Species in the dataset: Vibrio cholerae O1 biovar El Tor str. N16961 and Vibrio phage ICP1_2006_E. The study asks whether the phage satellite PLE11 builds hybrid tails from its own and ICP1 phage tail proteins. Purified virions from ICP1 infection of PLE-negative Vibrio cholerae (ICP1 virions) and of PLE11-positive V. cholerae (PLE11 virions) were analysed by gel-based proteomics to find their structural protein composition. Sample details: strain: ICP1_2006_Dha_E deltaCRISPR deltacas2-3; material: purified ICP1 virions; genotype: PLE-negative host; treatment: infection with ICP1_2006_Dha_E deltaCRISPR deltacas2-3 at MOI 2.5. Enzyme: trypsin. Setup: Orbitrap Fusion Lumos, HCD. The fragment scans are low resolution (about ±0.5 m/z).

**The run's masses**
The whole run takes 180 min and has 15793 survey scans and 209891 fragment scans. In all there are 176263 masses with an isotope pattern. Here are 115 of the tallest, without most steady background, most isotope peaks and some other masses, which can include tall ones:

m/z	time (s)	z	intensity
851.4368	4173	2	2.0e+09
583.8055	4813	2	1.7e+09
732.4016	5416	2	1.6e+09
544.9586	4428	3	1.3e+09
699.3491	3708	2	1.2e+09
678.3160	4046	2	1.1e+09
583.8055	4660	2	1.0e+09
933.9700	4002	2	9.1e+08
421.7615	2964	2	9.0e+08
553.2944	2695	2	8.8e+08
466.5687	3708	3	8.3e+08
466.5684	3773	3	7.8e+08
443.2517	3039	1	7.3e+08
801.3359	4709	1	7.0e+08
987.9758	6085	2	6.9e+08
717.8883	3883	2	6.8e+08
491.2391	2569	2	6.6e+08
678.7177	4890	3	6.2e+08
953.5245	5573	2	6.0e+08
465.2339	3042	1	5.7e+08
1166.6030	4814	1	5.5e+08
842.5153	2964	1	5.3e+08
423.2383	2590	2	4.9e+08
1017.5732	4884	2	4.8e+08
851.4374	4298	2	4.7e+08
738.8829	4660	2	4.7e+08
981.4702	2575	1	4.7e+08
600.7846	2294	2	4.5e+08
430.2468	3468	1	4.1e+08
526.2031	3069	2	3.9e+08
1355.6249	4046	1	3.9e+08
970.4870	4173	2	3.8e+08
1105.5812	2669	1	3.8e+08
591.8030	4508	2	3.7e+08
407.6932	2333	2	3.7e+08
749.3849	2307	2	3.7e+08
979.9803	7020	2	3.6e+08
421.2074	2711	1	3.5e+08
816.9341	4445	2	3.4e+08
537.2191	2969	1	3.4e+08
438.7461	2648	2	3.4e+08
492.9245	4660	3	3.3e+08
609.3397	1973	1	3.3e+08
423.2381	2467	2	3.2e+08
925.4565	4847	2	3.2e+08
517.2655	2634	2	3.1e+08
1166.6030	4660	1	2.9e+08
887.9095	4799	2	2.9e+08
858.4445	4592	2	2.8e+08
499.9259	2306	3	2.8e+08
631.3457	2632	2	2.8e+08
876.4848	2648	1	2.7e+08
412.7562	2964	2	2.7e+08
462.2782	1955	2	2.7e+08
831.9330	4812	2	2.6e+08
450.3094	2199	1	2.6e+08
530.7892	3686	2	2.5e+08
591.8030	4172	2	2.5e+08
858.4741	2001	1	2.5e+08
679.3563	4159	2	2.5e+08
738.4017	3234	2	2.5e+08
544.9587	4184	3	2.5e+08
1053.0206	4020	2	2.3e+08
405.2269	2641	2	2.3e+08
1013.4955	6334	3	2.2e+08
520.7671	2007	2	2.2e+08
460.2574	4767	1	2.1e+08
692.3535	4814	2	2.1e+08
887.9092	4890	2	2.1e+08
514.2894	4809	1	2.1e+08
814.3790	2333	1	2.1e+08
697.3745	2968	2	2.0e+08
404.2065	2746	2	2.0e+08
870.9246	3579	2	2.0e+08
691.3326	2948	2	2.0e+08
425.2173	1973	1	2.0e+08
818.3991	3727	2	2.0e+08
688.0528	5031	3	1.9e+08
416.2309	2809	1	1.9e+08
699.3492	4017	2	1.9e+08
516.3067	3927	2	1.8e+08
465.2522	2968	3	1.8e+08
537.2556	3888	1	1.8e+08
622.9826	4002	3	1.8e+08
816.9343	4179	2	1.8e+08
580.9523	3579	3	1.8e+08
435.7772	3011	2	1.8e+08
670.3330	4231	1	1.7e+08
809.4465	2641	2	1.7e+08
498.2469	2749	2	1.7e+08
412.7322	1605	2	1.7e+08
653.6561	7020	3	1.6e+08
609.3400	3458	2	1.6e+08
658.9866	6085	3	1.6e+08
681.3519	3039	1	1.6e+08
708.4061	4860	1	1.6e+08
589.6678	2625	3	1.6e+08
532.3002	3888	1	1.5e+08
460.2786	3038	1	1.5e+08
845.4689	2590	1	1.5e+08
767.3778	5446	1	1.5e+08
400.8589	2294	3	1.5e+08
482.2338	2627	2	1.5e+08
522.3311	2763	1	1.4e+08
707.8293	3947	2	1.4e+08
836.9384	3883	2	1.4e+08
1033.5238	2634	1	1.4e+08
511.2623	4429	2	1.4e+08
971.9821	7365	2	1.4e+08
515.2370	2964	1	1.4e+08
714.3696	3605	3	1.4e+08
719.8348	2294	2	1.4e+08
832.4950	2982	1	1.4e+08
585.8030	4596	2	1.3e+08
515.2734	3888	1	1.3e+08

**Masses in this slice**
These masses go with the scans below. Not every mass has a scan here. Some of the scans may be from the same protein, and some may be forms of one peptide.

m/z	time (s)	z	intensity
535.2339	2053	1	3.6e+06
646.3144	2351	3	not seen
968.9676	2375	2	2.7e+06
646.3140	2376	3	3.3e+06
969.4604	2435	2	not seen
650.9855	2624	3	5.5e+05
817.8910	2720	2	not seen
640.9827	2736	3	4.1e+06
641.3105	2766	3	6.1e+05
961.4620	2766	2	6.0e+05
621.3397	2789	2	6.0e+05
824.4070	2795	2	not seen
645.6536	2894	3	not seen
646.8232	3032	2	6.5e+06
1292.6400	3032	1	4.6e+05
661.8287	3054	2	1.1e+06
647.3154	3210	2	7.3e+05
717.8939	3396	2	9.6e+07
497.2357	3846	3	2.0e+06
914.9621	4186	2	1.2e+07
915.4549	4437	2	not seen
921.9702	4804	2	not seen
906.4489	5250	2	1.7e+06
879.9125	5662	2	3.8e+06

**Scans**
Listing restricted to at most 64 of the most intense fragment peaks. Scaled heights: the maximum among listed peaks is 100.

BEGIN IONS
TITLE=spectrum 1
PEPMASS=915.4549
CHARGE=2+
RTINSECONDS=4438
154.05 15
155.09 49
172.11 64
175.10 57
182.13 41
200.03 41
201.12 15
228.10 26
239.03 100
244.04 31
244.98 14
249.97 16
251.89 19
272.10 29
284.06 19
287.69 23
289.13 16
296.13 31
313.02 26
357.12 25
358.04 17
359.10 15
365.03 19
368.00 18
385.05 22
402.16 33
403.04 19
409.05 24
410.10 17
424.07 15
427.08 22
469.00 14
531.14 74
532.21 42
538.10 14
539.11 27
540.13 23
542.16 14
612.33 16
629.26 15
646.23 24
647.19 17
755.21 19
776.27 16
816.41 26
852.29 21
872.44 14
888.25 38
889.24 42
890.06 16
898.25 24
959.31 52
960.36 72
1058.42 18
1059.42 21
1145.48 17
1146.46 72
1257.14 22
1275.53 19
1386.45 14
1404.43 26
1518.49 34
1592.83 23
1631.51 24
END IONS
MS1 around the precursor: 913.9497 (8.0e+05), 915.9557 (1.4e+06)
Fragment ions: 175.10 -> y1 +R, 289.13 -> y2 +N, 402.16 -> y3 +L, 531.14 -> y4 +E, 646.23 -> y5 +D, 888.25 -> y7 +LQ[Deamidated], 959.31 -> y8 +A, 1058.42 -> y9 +V, 1145.48 -> y10 +S, 200.03 -> b2 +QA, 313.02 -> b3 +L, 427.08 -> b4 +N, 272.10 -> y2-NH3, 385.05 -> y3-NH3, 1386.45 -> y12-NH3, 182.13 -> b2-H2O, 296.13 -> b3-NH3, 409.05 -> b4-H2O, 538.10 -> b5-H2O, 539.11 -> b5-NH3, 755.21 -> b7-NH3, 172.11 -> a2
Suggested sequence: QALNEESVALQ[Deamidated]DELNR
Confidence: probable, 90%
Not ruled out: -

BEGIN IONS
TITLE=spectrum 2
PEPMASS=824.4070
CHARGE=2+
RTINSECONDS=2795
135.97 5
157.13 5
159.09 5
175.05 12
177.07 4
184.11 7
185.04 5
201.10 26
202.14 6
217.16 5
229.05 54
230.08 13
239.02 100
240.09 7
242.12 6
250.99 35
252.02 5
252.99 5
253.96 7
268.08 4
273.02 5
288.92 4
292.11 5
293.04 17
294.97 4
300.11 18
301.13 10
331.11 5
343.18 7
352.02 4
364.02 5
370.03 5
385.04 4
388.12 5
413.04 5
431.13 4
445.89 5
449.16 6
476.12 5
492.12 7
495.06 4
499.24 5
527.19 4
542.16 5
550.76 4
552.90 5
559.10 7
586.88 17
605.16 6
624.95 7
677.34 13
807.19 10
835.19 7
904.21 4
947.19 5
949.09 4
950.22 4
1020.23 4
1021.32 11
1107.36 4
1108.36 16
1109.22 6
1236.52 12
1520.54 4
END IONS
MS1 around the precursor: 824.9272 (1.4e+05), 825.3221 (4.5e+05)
Fragment ions: 175.05 -> y1 +R, 476.12 -> y4 +ASE[Methyl], 677.34 -> y6 +NS, 1107.36 -> y11, 229.05 -> b2 +DL, 300.11 -> b3 +A, 413.04 -> b4 +L, 157.13 -> y1-H2O, 388.12 -> y3-NH3, 201.10 -> a2
Suggested sequence: DLALQSANGTNSASE[Methyl]R
Confidence: probable, 90%
Not ruled out: -

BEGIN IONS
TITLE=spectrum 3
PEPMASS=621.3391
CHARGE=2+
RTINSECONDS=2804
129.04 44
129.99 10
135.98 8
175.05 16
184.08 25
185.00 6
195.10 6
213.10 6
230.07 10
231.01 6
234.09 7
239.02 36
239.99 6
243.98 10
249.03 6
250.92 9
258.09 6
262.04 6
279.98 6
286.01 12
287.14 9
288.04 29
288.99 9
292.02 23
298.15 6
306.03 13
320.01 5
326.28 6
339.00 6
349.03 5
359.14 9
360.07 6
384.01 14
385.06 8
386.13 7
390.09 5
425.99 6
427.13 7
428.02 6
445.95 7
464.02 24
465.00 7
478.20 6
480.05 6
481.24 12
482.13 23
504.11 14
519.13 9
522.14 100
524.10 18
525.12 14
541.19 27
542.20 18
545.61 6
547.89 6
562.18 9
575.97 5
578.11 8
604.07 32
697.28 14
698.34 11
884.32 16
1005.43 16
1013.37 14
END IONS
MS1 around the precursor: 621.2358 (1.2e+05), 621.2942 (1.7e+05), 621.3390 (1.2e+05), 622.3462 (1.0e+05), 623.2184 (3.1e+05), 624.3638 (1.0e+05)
Fragment ions: 175.05 -> y1 +R, 541.19 -> y5, 697.28 -> y7 +GV, 230.07 -> b2 +TK, 359.14 -> b3 +E, 427.13 -> y4-NH3, 524.10 -> y5-NH3, 213.10 -> b2-NH3
Suggested sequence: TKEWGVPPTAR
Confidence: probable, 90%
Not ruled out: -

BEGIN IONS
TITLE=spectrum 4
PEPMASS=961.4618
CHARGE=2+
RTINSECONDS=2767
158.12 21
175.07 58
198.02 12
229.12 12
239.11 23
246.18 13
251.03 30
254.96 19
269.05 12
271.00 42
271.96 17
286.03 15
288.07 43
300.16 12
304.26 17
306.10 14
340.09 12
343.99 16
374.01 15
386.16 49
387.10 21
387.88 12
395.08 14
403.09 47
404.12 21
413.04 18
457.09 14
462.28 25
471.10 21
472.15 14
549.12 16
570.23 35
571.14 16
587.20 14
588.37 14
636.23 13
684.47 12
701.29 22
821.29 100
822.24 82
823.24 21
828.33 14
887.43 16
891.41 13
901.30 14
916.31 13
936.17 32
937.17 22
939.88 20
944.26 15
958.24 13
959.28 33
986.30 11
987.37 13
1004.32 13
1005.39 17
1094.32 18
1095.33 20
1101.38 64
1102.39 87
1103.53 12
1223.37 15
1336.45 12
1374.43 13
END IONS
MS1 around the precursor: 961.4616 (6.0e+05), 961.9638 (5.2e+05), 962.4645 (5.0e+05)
Fragment ions: 175.07 -> y1 +R, 462.28 -> y4 +ASE, 549.12 -> y5 +S, 821.29 -> y8 +GTN, 936.17 -> y9 +N[Deamidated], 1094.32 -> y11 +SA, 288.07 -> b2 +MR, 403.09 -> b3 +D, 587.20 -> b5 +LA, 828.33 -> b7 +LQ, 986.30 -> b9 +SA, 1101.38 -> b10 +N[Deamidated], 286.03 -> y2-H2O, 271.00 -> b2-NH3, 386.16 -> b3-NH3, 570.23 -> b5-NH3, 887.43 -> a8, 571.14 -> b5-NH3 iso1, 937.17 -> y9 iso1
Suggested sequence: MRDLALQSAN[Deamidated]GTNSASER
Confidence: confident, 98%
Not ruled out: -

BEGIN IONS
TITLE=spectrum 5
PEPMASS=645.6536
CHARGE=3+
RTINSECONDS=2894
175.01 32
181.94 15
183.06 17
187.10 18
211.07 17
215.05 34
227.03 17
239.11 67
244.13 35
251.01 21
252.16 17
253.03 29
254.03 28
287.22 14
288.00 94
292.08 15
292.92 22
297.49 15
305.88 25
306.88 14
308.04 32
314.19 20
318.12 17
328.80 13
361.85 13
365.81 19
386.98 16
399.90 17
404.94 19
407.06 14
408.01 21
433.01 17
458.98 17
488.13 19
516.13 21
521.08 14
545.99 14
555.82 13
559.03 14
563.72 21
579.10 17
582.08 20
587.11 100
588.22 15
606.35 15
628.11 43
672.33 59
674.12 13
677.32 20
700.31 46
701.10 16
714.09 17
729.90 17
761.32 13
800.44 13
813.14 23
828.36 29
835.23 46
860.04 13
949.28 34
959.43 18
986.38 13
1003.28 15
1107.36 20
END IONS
Relative to scan 2, the neutral mass is about 287.14 Da heavier. Shared peaks include that scan's y1, y6 and y11. Moved by the same mass: that scan's b2 to 516.13 (b4 here), b3 to 587.11 (b5 here), b4 to 700.31 (b6 here).
Fragment ions: 175.01 -> y1 +R, 318.12 -> y2 +E[Methyl], 404.94 -> y3 +S, 677.32 -> y6 +NSA, 835.23 -> y8 +GT, 949.28 -> y9 +N, 1107.36 -> y11 +SA, 288.00 -> b2 +MR, 516.13 -> b4 +DL, 587.11 -> b5 +A, 700.31 -> b6 +L, 828.36 -> b7 +Q, 986.38 -> b9 +SA, 579.10 -> b11^2 +NG, 1003.28 -> y10-NH3, 488.13 -> a4, 588.22 -> b5 iso1
Suggested sequence: MRDLALQSANGTNSASE[Methyl]R
Confidence: probable, 90%
Not ruled out: -

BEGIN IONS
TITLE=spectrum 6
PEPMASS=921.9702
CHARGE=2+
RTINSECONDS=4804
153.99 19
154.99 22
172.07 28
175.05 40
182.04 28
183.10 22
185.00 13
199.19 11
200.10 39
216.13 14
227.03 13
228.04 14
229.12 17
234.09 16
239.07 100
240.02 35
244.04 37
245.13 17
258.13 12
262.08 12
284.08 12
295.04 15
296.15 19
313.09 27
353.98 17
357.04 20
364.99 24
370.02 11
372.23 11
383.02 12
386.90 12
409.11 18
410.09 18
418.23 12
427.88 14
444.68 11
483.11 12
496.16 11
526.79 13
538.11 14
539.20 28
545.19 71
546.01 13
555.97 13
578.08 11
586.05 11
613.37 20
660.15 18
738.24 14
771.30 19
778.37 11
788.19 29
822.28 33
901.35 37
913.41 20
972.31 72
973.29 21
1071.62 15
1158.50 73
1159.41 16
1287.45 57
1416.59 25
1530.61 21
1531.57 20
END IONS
Against scan 1, the neutral mass is about 13.03 Da heavier. The peaks in common include scan 1's b2, b3 and y1. Shifted by that mass: that scan's y7 to 901.35, y8 to 972.31, y9 to 1071.62, y10 to 1158.50.
Fragment ions: 175.05 -> y1 +R, 545.19 -> y4 +E[Methyl]LN, 660.15 -> y5 +D, 788.19 -> y6 +Q, 901.35 -> y7 +L, 972.31 -> y8 +A, 1071.62 -> y9 +V, 1158.50 -> y10 +S, 1287.45 -> y11 +E, 1416.59 -> y12 +E, 1530.61 -> y13 +N, 822.28 -> y14^2 +L, 200.10 -> b2 +QA, 313.09 -> b3 +L, 771.30 -> y6-NH3, 182.04 -> b2-H2O, 295.04 -> b3-H2O, 296.15 -> b3-NH3, 409.11 -> b4-H2O, 538.11 -> b5-H2O, 539.20 -> b5-NH3, 172.07 -> a2, 546.01 -> y4 iso1, 973.29 -> y8 iso1, 1159.41 -> y10 iso1, 1531.57 -> y13 iso1
Suggested sequence: QALNEESVALQDE[Methyl]LNR
Confidence: probable, 85%
Not ruled out: -

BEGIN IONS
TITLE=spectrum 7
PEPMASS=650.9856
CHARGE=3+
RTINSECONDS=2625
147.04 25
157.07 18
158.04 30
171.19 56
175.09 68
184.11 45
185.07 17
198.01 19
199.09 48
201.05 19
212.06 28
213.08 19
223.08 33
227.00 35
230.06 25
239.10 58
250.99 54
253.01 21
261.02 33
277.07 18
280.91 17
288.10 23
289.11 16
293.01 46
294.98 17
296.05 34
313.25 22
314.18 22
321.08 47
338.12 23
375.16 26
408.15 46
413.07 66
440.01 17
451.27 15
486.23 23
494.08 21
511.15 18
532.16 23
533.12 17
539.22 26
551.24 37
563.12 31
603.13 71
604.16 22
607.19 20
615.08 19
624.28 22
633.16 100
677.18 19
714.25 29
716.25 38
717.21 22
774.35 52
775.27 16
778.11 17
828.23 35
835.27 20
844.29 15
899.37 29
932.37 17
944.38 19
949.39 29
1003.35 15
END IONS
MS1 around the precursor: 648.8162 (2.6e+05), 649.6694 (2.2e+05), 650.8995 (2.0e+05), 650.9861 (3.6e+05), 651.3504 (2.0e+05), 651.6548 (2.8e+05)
Compared with scan 5, the neutral mass is about 16.00 Da heavier. The peaks in common include scan 5's y1, y6, y8 and y9. Moved by the same mass: that scan's b4 to 532.16, b5 to 603.13, b6 to 716.25, b7 to 844.29.
Fragment ions: 175.09 -> y1 +R, 563.12 -> y5, 677.18 -> y6 +N, 778.11 -> y7 +T, 835.27 -> y8 +G, 949.39 -> y9 +N, 511.15 -> y10^2 +A, 532.16 -> b4, 603.13 -> b5 +A, 716.25 -> b6 +L, 844.29 -> b7 +Q, 774.35 -> b15^2, 157.07 -> y1-H2O, 158.04 -> y1-NH3, 604.16 -> b5 iso1, 717.21 -> b6 iso1
Suggested sequence: M[Oxidation]RDLALQSANGTNSASE[Methyl]R
Confidence: probable, 85%
Not ruled out: -

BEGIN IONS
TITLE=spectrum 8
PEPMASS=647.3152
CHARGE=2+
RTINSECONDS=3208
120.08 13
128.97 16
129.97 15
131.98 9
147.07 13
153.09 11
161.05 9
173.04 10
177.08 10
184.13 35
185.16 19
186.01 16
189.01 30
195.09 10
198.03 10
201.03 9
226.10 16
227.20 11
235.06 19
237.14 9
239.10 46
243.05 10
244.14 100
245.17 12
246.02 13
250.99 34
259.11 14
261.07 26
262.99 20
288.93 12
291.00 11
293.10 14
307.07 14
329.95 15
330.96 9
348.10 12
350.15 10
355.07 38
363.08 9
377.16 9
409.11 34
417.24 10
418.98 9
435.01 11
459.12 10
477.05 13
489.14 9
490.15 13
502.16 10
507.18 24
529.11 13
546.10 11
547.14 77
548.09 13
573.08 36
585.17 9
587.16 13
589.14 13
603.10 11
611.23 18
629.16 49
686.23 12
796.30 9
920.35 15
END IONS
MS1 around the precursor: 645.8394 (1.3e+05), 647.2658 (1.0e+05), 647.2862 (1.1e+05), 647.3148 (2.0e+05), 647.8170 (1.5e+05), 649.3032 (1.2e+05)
Fragment ions: 147.07 -> y1 +K, 244.14 -> y2 +P, 502.16 -> y4 +EQ[Deamidated], 573.08 -> y5 +A, 686.23 -> y6 +I, 417.24 -> y7^2 +F, 920.35 -> y8 +S, 189.01 -> b2 +MG, 246.02 -> b3 +G, 128.97 -> y1-H2O, 226.10 -> y2-H2O, 355.07 -> y3-H2O, 161.05 -> a2, 120.08 -> immonium F
Suggested sequence: MGGQSFIAEQ[Deamidated]PK
Confidence: confident, 98%
Not ruled out: -

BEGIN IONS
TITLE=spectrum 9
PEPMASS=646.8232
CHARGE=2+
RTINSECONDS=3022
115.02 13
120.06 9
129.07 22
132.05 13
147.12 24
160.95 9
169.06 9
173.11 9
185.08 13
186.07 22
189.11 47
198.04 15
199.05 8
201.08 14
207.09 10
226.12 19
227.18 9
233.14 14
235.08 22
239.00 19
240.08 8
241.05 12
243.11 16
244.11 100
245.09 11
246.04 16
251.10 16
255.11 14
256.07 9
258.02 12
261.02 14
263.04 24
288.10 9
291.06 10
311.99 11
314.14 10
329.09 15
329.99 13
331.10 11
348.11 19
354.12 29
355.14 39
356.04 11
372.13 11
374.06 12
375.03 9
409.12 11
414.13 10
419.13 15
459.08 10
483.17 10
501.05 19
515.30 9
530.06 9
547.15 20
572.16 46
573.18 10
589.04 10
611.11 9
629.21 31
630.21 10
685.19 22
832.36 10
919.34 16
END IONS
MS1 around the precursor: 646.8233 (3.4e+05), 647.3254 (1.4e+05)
Relative to scan 8, the neutral mass is about 0.98 Da lighter. Recurring here: that scan's b2, b3, y1 and y2.
Fragment ions: 147.12 -> y1 +K, 244.11 -> y2 +P, 372.13 -> y3 +Q, 501.05 -> y4 +E, 572.16 -> y5 +A, 685.19 -> y6 +I, 832.36 -> y7 +F, 919.34 -> y8 +S, 189.11 -> b2 +MG, 246.04 -> b3 +G, 374.06 -> b4 +Q, 129.07 -> y1-H2O, 226.12 -> y2-H2O, 354.12 -> y3-H2O, 355.14 -> y3-NH3, 483.17 -> y4-H2O, 160.95 -> a2, 120.06 -> immonium F, 573.18 -> y5 iso1
Suggested sequence: MGGQSFIAEQPK
Confidence: confident, 99%
Not ruled out: -

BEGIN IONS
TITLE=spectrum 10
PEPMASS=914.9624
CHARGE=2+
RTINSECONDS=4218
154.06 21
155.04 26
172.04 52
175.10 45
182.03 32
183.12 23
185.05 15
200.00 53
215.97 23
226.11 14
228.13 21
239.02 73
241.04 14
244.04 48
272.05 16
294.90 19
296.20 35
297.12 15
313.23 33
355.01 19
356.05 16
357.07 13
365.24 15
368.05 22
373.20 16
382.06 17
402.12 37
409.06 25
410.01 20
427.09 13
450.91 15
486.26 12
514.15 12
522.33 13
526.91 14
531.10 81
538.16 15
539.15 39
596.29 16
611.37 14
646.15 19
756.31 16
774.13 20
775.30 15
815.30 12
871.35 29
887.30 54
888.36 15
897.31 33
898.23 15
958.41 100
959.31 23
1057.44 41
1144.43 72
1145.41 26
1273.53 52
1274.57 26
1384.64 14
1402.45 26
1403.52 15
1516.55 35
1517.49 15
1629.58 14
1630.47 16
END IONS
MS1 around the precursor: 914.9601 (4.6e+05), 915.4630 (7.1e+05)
Against scan 1, the neutral mass is about 0.98 Da lighter. Recurring here: that scan's b2, b3, b4, y1, y3, y4 and y5.
Fragment ions: 175.10 -> y1 +R, 402.12 -> y3 +LN, 531.10 -> y4 +E, 646.15 -> y5 +D, 774.13 -> y6 +Q, 887.30 -> y7 +L, 958.41 -> y8 +A, 1057.44 -> y9 +V, 1144.43 -> y10 +S, 1273.53 -> y11 +E, 1402.45 -> y12 +E, 1516.55 -> y13 +N, 1629.58 -> y14 +L, 815.30 -> y14^2, 200.00 -> b2 +QA, 313.23 -> b3 +L, 427.09 -> b4 +N, 871.35 -> b8, 272.05 -> y2-NH3, 514.15 -> y4-NH3, 756.31 -> y6-H2O, 1384.64 -> y12-H2O, 182.03 -> b2-H2O, 294.90 -> b3-H2O, 409.06 -> b4-H2O, 538.16 -> b5-H2O, 539.15 -> b5-NH3, 172.04 -> a2, 888.36 -> y7 iso1, 959.31 -> y8 iso1, 1145.41 -> y10 iso1, 1274.57 -> y11 iso1, 1403.52 -> y12 iso1, 1517.49 -> y13 iso1, 1630.47 -> y14 iso1
Suggested sequence: QALNEESVALQDELNR
Confidence: confident, 99%
Not ruled out: -

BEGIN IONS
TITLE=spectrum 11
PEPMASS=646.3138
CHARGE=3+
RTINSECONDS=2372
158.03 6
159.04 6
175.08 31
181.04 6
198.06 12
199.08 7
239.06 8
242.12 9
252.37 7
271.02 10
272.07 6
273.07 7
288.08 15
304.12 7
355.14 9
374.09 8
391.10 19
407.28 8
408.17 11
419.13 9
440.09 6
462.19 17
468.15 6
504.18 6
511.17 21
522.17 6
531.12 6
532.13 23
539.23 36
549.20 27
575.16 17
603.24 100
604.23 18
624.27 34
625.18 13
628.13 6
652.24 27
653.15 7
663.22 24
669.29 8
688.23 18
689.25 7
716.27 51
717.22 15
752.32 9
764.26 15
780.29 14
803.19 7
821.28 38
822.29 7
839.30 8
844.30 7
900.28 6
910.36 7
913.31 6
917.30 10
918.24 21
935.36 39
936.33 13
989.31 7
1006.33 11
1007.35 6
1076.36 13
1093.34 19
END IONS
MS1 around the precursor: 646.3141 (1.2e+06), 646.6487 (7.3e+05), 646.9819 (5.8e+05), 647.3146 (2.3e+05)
Compared with scan 7, the neutral mass is about 14.02 Da lighter. Recurring here: that scan's b4, b5, b6, b7 and y1. Shifted by that mass: that scan's y5 to 549.20, y6 to 663.22, y7 to 764.26, y8 to 821.28, y9 to 935.36.
Fragment ions: 175.08 -> y1 +R, 391.10 -> y3 +SE, 462.19 -> y4 +A, 549.20 -> y5 +S, 663.22 -> y6 +N, 764.26 -> y7 +T, 821.28 -> y8 +G, 935.36 -> y9 +N, 468.15 -> y9^2, 1006.33 -> y10 +A, 1093.34 -> y11 +S, 419.13 -> b3 +M[Oxidation]RD, 532.13 -> b4 +L, 603.24 -> b5 +A, 716.27 -> b6 +L, 844.30 -> b7 +Q, 158.03 -> y1-NH3, 374.09 -> y3-NH3, 531.12 -> y5-H2O, 803.19 -> y8-H2O, 917.30 -> y9-H2O, 989.31 -> y10-NH3, 1076.36 -> y11-NH3, 913.31 -> b8-H2O, 604.23 -> b5 iso1, 717.22 -> b6 iso1, 822.29 -> y8 iso1, 936.33 -> y9 iso1, 1007.35 -> y10 iso1
Suggested sequence: M[Oxidation]RDLALQSANGTNSASER
Confidence: confident, 99%
Not ruled out: -

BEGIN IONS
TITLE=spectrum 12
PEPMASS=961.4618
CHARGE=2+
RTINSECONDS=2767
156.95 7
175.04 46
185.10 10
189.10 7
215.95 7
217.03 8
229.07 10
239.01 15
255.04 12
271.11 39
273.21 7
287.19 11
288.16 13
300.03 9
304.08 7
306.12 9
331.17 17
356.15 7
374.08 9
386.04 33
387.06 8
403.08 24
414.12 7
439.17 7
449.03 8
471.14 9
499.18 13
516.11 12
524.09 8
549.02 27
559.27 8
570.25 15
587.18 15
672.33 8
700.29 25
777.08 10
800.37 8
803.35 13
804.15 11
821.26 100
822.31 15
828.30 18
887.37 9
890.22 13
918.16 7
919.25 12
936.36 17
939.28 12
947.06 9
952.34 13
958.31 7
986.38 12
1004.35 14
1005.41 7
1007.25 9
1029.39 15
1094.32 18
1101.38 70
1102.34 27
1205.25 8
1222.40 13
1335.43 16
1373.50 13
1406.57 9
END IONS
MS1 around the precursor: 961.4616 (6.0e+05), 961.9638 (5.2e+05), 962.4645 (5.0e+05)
The same precursor as scan 4 and at about the same time. Recurring here: that scan's b7, b9, b10, y1, y5, y8, y9 and y11.
Fragment ions: 175.04 -> y1 +R, 304.08 -> y2 +E, 549.02 -> y5 +SAS, 821.26 -> y8 +GTN, 936.36 -> y9 +N[Deamidated], 1007.25 -> y10 +A, 1094.32 -> y11 +S, 1222.40 -> y12 +Q, 1335.43 -> y13 +L, 1406.57 -> y14 +A, 288.16 -> b2 +MR, 403.08 -> b3 +D, 516.11 -> b4 +L, 587.18 -> b5 +A, 700.29 -> b6 +L, 828.30 -> b7 +Q, 986.38 -> b9 +SA, 1101.38 -> b10 +N[Deamidated], 1373.50 -> b13 +GTN, 156.95 -> y1-H2O, 374.08 -> y3-NH3, 918.16 -> y9-H2O, 919.25 -> y9-NH3, 271.11 -> b2-NH3, 386.04 -> b3-NH3, 499.18 -> b4-NH3, 570.25 -> b5-NH3, 559.27 -> a5, 672.33 -> a6, 800.37 -> a7, 887.37 -> a8, 958.31 -> a9, 952.34 -> prec-H2O^2, 387.06 -> b3-NH3 iso1, 822.31 -> y8 iso1, 1102.34 -> b10 iso1
Suggested sequence: MRDLALQSAN[Deamidated]GTNSASER
Confidence: confident, 98%
Not ruled out: -

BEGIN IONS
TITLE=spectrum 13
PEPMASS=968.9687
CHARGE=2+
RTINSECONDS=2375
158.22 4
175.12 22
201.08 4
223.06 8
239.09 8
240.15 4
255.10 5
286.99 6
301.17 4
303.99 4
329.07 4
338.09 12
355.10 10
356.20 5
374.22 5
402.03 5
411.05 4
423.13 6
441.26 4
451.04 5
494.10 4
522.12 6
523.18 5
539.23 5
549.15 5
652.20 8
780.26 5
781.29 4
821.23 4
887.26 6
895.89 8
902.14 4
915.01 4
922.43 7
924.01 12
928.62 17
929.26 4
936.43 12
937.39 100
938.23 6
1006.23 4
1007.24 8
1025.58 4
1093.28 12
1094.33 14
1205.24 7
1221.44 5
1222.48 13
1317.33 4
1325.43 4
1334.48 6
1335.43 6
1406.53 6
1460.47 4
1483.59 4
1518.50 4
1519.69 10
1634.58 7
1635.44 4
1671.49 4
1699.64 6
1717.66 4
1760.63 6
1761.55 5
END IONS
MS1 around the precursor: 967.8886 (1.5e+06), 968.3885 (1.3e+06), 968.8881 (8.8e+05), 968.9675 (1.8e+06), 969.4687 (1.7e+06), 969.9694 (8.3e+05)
The same neutral mass as scan 11, at another charge and at about the same time. Recurring here: scan 11's y1, y5, y8 and y11.
Fragment ions: 175.12 -> y1 +R, 549.15 -> y5, 821.23 -> y8 +GTN, 1093.28 -> y11 +SAN, 1221.44 -> y12 +Q, 895.89 -> y17^2, 158.22 -> y1-NH3, 374.22 -> y3-NH3, 402.03 -> b3-NH3
Suggested sequence: M[Oxidation]RDLALQSANGTNSASER
Confidence: confident, 99%
Not ruled out: -

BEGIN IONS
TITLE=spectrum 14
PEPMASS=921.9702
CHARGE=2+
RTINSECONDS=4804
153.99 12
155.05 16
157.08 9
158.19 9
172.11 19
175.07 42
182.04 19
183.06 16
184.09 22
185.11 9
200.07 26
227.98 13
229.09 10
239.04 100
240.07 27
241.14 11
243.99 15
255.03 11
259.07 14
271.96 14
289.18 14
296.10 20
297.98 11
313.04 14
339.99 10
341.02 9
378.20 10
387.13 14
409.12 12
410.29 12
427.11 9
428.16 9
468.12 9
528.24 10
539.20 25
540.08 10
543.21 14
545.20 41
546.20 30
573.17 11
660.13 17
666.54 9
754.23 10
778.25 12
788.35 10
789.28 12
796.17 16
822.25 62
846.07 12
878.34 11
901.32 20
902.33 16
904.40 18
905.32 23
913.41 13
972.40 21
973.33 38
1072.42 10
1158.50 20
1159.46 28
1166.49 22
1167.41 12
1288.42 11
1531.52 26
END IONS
Same precursor as scan 6 and at about the same time. The peaks in common include that scan's y1, y4, y5, y6, y7, y8, y10 and y14^2.
Fragment ions: 175.07 -> y1 +R, 289.18 -> y2 +N, 545.20 -> y4 +E[Methyl]L, 660.13 -> y5 +D, 788.35 -> y6 +Q, 901.32 -> y7 +L, 972.40 -> y8 +A, 1158.50 -> y10 +SV, 822.25 -> y14^2, 200.07 -> b2 +QA, 313.04 -> b3 +L, 427.11 -> b4 +N, 157.08 -> y1-H2O, 182.04 -> b2-H2O, 296.10 -> b3-NH3, 409.12 -> b4-H2O, 539.20 -> b5-NH3, 754.23 -> b7-H2O, 1166.49 -> b11-NH3, 172.11 -> a2, 528.24 -> a5 or y4-NH3, 540.08 -> b5-NH3 iso1, 1167.41 -> b11-NH3 iso1
Suggested sequence: QALNEESVALQDE[Methyl]LNR
Confidence: probable, 85%
Not ruled out: -

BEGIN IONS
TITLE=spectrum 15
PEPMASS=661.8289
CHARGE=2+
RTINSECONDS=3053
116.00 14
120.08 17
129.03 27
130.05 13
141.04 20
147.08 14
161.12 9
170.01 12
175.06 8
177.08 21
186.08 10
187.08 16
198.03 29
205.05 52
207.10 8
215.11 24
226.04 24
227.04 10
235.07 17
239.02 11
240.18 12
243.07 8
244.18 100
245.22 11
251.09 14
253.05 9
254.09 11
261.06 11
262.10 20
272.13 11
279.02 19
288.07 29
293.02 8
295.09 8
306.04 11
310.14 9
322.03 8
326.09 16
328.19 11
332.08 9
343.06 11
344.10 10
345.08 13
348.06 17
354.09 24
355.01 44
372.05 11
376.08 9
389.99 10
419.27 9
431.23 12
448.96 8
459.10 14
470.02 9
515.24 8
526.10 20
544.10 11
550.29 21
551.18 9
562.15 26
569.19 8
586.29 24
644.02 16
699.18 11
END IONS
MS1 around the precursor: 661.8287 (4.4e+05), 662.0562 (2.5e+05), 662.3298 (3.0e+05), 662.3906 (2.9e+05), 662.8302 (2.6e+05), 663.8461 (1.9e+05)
Fragment ions: 147.08 -> y1 +K, 244.18 -> y2 +P, 515.24 -> y4 +E[Methyl]Q, 586.29 -> y5 +A, 205.05 -> b2 +M[Oxidation]G, 262.10 -> b3 +G, 389.99 -> b4 +Q, 187.08 -> b2-H2O, 459.10 -> b5-H2O, 177.08 -> a2, 448.96 -> a5, 372.05 -> b4-H2O or y3
Suggested sequence: M[Oxidation]GGQSFIAE[Methyl]QPK
Confidence: probable, 90%
Not ruled out: -

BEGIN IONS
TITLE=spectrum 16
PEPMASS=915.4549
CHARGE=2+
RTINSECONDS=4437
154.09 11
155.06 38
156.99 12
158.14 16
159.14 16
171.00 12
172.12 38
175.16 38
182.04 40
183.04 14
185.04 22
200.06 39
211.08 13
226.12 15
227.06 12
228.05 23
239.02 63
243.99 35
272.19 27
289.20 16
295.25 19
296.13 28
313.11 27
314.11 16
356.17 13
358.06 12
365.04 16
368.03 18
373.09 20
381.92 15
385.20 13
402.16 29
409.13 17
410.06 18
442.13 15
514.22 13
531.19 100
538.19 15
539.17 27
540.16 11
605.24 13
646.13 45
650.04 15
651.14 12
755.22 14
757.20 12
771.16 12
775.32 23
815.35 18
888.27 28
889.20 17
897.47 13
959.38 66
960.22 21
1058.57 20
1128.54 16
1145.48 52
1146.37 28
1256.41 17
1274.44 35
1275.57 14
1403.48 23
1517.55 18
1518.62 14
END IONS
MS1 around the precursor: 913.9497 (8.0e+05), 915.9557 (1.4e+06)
Same precursor as scan 1 and at about the same time. Recurring here: that scan's y2, y3, y4, y5, y7, y8, y9 and y10.
Fragment ions: 175.16 -> y1 +R, 289.20 -> y2 +N, 402.16 -> y3 +L, 531.19 -> y4 +E, 646.13 -> y5 +D, 775.32 -> y6 +Q[Deamidated], 888.27 -> y7 +L, 959.38 -> y8 +A, 1058.57 -> y9 +V, 1145.48 -> y10 +S, 1274.44 -> y11 +E, 1403.48 -> y12 +E, 1517.55 -> y13 +N, 200.06 -> b2 +QA, 313.11 -> b3 +L, 156.99 -> y1-H2O, 385.20 -> y3-NH3, 514.22 -> y4-NH3, 757.20 -> y6-H2O, 1128.54 -> y10-NH3, 182.04 -> b2-H2O, 295.25 -> b3-H2O, 296.13 -> b3-NH3, 409.13 -> b4-H2O, 410.06 -> b4-NH3, 538.19 -> b5-H2O, 539.17 -> b5-NH3, 755.22 -> b7-NH3, 172.12 -> a2, 540.16 -> b5-NH3 iso1, 889.20 -> y7 iso1, 960.22 -> y8 iso1, 1146.37 -> y10 iso1, 1275.57 -> y11 iso1, 1518.62 -> y13 iso1
Suggested sequence: QALNEESVALQ[Deamidated]DELNR
Confidence: confident, 99%
Not ruled out: -

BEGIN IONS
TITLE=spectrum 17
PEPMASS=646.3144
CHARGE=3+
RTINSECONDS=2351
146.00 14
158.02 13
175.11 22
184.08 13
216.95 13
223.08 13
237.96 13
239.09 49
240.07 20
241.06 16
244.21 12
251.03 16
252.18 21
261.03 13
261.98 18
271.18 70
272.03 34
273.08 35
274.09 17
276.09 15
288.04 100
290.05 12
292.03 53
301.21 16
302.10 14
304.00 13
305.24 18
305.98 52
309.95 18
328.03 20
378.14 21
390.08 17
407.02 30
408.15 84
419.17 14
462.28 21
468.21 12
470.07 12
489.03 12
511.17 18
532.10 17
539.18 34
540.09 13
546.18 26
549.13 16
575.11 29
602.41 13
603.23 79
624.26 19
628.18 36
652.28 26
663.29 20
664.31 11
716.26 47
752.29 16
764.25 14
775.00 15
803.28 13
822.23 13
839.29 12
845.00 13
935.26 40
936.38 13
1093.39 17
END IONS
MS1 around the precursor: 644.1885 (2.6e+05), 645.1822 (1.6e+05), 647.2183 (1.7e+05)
Same neutral mass as scan 13, at another charge and at about the same time. Shared peaks include that scan's y1, y5 and y11.
Fragment ions: 175.11 -> y1 +R, 462.28 -> y4 +ASE, 549.13 -> y5 +S, 663.29 -> y6 +N, 764.25 -> y7 +T, 935.26 -> y9 +NG, 468.21 -> y9^2, 1093.39 -> y11 +SA, 419.17 -> b3 +M[Oxidation]RD, 603.23 -> b5 +LA, 716.26 -> b6 +L, 158.02 -> y1-NH3, 803.28 -> y8-H2O, 276.09 -> a2, 304.00 -> y2 or b2, 664.31 -> y6 iso1, 936.38 -> y9 iso1
Suggested sequence: M[Oxidation]RDLALQSANGTNSASER
Confidence: confident, 99%
Not ruled out: -

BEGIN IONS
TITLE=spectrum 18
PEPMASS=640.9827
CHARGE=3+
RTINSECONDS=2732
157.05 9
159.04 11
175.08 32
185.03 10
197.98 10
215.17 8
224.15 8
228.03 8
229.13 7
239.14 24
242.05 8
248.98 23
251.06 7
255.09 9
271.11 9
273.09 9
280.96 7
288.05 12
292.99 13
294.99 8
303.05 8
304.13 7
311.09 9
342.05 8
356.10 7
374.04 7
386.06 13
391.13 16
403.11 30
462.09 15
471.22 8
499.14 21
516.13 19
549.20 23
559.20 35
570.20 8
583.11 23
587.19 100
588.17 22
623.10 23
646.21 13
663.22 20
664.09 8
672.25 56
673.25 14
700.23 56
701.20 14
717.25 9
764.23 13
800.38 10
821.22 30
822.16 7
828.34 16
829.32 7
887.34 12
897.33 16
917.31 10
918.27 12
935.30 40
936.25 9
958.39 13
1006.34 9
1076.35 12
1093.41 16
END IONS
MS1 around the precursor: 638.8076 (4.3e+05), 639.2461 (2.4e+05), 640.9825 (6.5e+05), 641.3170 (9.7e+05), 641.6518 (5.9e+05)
Relative to scan 4, the neutral mass is about 0.98 Da lighter. The peaks in common include that scan's b2, b3, b5, b7, y1, y4, y5 and y8.
Fragment ions: 175.08 -> y1 +R, 391.13 -> y3 +SE, 462.09 -> y4 +A, 549.20 -> y5 +S, 663.22 -> y6 +N, 764.23 -> y7 +T, 821.22 -> y8 +G, 935.30 -> y9 +N, 1006.34 -> y10 +A, 1093.41 -> y11 +S, 288.05 -> b2 +MR, 403.11 -> b3 +D, 516.13 -> b4 +L, 587.19 -> b5 +A, 700.23 -> b6 +L, 828.34 -> b7 +Q, 157.05 -> y1-H2O, 374.04 -> y3-NH3, 646.21 -> y6-NH3, 917.31 -> y9-H2O, 918.27 -> y9-NH3, 1076.35 -> y11-NH3, 386.06 -> b3-NH3, 499.14 -> b4-NH3, 897.33 -> b8-H2O, 559.20 -> a5, 672.25 -> a6, 570.20 -> b5-NH3 or b11-H2O^2, 800.38 -> a7 or b16-H2O^2, 588.17 -> b5 iso1, 664.09 -> y6 iso1, 701.20 -> b6 iso1, 822.16 -> y8 iso1, 829.32 -> b7 iso1, 936.25 -> y9 iso1
Suggested sequence: MRDLALQSANGTNSASER
Confidence: confident, 99%
Not ruled out: -

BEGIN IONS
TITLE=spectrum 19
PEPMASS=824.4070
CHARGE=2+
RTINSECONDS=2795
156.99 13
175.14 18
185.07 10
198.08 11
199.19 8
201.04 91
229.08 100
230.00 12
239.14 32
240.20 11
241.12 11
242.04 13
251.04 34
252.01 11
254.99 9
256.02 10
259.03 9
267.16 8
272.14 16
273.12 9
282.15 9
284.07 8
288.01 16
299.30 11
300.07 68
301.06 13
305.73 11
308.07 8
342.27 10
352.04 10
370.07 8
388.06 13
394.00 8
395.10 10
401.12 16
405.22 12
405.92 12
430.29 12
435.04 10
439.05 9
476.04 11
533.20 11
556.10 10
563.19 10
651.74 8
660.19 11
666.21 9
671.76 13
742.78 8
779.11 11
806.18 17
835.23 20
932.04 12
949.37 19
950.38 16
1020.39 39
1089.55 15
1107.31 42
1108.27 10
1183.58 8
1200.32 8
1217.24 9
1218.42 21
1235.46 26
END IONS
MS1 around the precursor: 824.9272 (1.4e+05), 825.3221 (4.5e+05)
The same precursor as scan 2 and at about the same time. Shared peaks include scan 2's b2, b3, y1, y4 and y11.
Fragment ions: 175.14 -> y1 +R, 405.22 -> y3 +SE[Methyl], 476.04 -> y4 +A, 563.19 -> y5 +S, 835.23 -> y8 +GTN, 949.37 -> y9 +N, 1020.39 -> y10 +A, 1107.31 -> y11 +S, 1235.46 -> y12 +Q, 229.08 -> b2 +DL, 300.07 -> b3 +A, 156.99 -> y1-H2O, 660.19 -> y6-NH3, 1218.42 -> y12-NH3, 282.15 -> b3-H2O, 395.10 -> b4-H2O, 201.04 -> a2, 272.14 -> a3, 1108.27 -> y11 iso1
Suggested sequence: DLALQSANGTNSASE[Methyl]R
Confidence: probable, 90%
Not ruled out: -

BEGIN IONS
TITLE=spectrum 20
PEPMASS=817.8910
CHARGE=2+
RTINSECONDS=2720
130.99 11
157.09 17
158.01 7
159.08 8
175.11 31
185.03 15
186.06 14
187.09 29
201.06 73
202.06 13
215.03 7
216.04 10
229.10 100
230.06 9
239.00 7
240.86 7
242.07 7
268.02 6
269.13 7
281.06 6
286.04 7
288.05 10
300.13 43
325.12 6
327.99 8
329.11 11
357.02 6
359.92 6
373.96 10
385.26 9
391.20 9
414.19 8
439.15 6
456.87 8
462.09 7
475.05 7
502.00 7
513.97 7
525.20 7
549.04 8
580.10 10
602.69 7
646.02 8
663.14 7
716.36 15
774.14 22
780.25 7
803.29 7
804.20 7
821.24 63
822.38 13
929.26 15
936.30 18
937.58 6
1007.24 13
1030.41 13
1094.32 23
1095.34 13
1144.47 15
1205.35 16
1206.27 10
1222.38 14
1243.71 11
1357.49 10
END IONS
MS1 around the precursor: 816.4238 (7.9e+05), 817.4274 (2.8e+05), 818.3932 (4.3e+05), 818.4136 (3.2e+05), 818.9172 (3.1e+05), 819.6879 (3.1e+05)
Compared with scan 4, the neutral mass is about 287.14 Da lighter. Recurring here: scan 4's y1, y4, y5, y8, y9 and y11. Moved by the same mass: that scan's b5 to 300.13 (b3 here).
Fragment ions: 175.11 -> y1 +R, 391.20 -> y3 +SE, 462.09 -> y4 +A, 549.04 -> y5 +S, 663.14 -> y6 +N, 821.24 -> y8 +GT, 936.30 -> y9 +N[Deamidated], 1007.24 -> y10 +A, 1094.32 -> y11 +S, 1222.38 -> y12 +Q, 229.10 -> b2 +DL, 300.13 -> b3 +A, 157.09 -> y1-H2O, 286.04 -> y2-H2O, 373.96 -> y3-NH3, 803.29 -> y8-H2O, 804.20 -> y8-NH3, 1205.35 -> y12-NH3, 602.69 -> y12-H2O^2, 201.06 -> a2, 385.26 -> a4, 822.38 -> y8 iso1, 1095.34 -> y11 iso1, 1206.27 -> y12-NH3 iso1
Suggested sequence: DLALQSAN[Deamidated]GTNSASER
Confidence: confident, 98%
Not ruled out: -

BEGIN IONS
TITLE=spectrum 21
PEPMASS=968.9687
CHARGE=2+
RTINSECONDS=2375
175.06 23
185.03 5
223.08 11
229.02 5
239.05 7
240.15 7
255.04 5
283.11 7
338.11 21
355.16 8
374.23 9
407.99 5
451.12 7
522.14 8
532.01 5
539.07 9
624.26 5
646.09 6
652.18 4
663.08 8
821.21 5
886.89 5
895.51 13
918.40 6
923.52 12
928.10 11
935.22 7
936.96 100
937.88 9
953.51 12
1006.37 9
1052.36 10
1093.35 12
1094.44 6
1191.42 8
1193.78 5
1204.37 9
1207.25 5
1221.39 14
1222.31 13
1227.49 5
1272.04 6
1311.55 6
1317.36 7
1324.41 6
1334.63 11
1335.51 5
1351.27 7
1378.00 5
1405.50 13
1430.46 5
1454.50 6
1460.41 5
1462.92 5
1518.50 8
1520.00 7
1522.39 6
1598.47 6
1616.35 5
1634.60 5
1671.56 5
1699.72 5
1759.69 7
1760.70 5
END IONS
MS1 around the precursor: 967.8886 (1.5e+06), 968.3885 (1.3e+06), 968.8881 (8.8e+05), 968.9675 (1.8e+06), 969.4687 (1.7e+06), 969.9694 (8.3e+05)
The same precursor as scan 13 and at about the same time. The peaks in common include scan 13's y1, y8, y11, y12 and y17^2.
Fragment ions: 175.06 -> y1 +R, 663.08 -> y6, 821.21 -> y8 +GT, 935.22 -> y9 +N, 1006.37 -> y10 +A, 1093.35 -> y11 +S, 1221.39 -> y12 +Q, 1334.63 -> y13 +L, 1405.50 -> y14 +A, 895.51 -> y17^2 +RDL, 646.09 -> y6-NH3, 918.40 -> y9-NH3, 1204.37 -> y12-NH3, 1317.36 -> y13-NH3, 374.23 -> y3-NH3 or y7-NH3^2, 1094.44 -> y11 iso1, 1222.31 -> y12 iso1, 1335.51 -> y13 iso1
Suggested sequence: M[Oxidation]RDLALQSANGTNSASER
Confidence: confident, 99%
Not ruled out: -

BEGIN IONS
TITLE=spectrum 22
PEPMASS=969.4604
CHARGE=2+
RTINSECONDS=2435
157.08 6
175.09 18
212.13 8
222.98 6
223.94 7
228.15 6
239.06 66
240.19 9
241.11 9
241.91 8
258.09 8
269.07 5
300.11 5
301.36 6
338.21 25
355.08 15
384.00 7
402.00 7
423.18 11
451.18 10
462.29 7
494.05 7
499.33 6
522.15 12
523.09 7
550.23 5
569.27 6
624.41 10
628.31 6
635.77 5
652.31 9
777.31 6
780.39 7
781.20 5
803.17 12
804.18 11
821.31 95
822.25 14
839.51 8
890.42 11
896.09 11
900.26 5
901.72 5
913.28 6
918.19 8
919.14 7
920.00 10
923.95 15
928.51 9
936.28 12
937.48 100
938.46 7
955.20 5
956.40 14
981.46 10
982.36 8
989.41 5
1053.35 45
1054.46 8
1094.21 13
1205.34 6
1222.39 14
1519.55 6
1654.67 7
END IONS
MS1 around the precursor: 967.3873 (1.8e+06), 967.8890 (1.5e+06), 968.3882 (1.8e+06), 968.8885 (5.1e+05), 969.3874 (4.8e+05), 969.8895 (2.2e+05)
Against scan 13, this peptide measures about 0.98 Da heavier. Shared peaks include scan 13's y1, y8 and y17^2.
Fragment ions: 175.09 -> y1 +R, 462.29 -> y4 +ASE, 821.31 -> y8, 936.28 -> y9 +N[Deamidated], 1094.21 -> y11 +SA, 1222.39 -> y12 +Q, 896.09 -> y17^2, 157.08 -> y1-H2O, 803.17 -> y8-H2O, 918.19 -> y9-H2O, 989.41 -> y10-H2O, 1205.34 -> y12-NH3, 402.00 -> b3-NH3, 913.28 -> b8-H2O, 822.25 -> y8 iso1
Suggested sequence: M[Oxidation]RDLALQSAN[Deamidated]GTNSASER
Confidence: probable, 85%
Not ruled out: -

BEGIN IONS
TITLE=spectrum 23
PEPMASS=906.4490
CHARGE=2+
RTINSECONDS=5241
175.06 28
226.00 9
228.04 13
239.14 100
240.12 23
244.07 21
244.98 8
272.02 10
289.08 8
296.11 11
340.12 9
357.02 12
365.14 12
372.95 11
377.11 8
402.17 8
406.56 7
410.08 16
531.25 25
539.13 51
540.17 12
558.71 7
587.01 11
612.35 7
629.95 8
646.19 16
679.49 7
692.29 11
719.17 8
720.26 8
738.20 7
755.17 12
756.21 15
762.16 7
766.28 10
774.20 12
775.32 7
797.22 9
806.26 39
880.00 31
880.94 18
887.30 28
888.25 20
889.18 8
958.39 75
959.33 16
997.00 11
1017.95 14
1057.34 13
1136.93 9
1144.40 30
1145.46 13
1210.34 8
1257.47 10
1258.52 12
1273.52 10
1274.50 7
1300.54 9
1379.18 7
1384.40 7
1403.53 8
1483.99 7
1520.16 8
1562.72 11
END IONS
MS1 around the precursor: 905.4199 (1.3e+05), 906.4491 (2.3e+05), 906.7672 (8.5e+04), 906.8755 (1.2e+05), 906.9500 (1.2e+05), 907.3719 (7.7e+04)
Relative to scan 10, this peptide measures about 17.03 Da lighter. Shared peaks include scan 10's y4, y5, y6, y7, y8, y9, y10 and y11. Moved by the same mass: scan 10's b3 to 296.11, b4 to 410.08.
Fragment ions: 175.06 -> y1 +R, 289.08 -> y2 +N, 402.17 -> y3 +L, 531.25 -> y4 +E, 646.19 -> y5 +D, 774.20 -> y6 +Q, 887.30 -> y7 +L, 958.39 -> y8 +A, 1057.34 -> y9 +V, 1144.40 -> y10 +S, 1273.52 -> y11 +E, 296.11 -> b3 +[Gln->pyro-Glu]-QAL, 410.08 -> b4 +N, 539.13 -> b5 +E, 755.17 -> b7 +ES, 272.02 -> y2-NH3, 756.21 -> y6-H2O, 806.26 -> y14-H2O^2, 738.20 -> b7-NH3, 540.17 -> b5 iso1, 775.32 -> y6 iso1, 888.25 -> y7 iso1, 959.33 -> y8 iso1, 1145.46 -> y10 iso1, 1274.50 -> y11 iso1
Suggested sequence: [Gln->pyro-Glu]-QALNEESVALQDELNR
Confidence: confident, 99%
Not ruled out: -

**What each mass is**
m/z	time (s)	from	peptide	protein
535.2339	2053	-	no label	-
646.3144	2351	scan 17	M[Oxidation]RDLALQSANGTNSASER	flaA
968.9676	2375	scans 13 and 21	M[Oxidation]RDLALQSANGTNSASER	flaA
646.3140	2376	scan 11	M[Oxidation]RDLALQSANGTNSASER	flaA
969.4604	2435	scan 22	M[Oxidation]RDLALQSAN[Deamidated]GTNSASER	flaA
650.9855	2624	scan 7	M[Oxidation]RDLALQSANGTNSASE[Methyl]R	flaA
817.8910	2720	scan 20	DLALQSAN[Deamidated]GTNSASER	flaA
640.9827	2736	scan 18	MRDLALQSANGTNSASER	flaA
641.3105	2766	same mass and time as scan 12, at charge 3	MRDLALQSAN[Deamidated]GTNSASER	flaA
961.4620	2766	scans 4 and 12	MRDLALQSAN[Deamidated]GTNSASER	flaA
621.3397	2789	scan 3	TKEWGVPPTAR	flaA
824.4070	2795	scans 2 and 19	DLALQSANGTNSASE[Methyl]R	flaA
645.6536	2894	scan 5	MRDLALQSANGTNSASE[Methyl]R	flaA
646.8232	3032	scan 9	MGGQSFIAEQPK	flaA
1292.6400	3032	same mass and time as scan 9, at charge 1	MGGQSFIAEQPK	flaA
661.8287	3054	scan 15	M[Oxidation]GGQSFIAE[Methyl]QPK	flaA
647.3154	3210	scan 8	MGGQSFIAEQ[Deamidated]PK	flaA
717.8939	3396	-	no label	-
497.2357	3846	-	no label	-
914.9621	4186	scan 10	QALNEESVALQDELNR	flaA
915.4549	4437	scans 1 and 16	QALNEESVALQ[Deamidated]DELNR	flaA
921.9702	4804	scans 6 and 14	QALNEESVALQDE[Methyl]LNR	flaA
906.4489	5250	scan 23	[Gln->pyro-Glu]-QALNEESVALQDELNR	flaA
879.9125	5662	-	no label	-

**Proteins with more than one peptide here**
- Scans 1, 2, 3, 4, 5, 6, 7, 8, 9, 10, 11, 12, 13, 14, 15, 16, 17, 18, 19, 20, 21, 22 and 23: 5 peptides of Flagellin A (flaA, P0C6C3, Vibrio cholerae). These scans cover residues 92-125 and 171-193 of its 379 residues.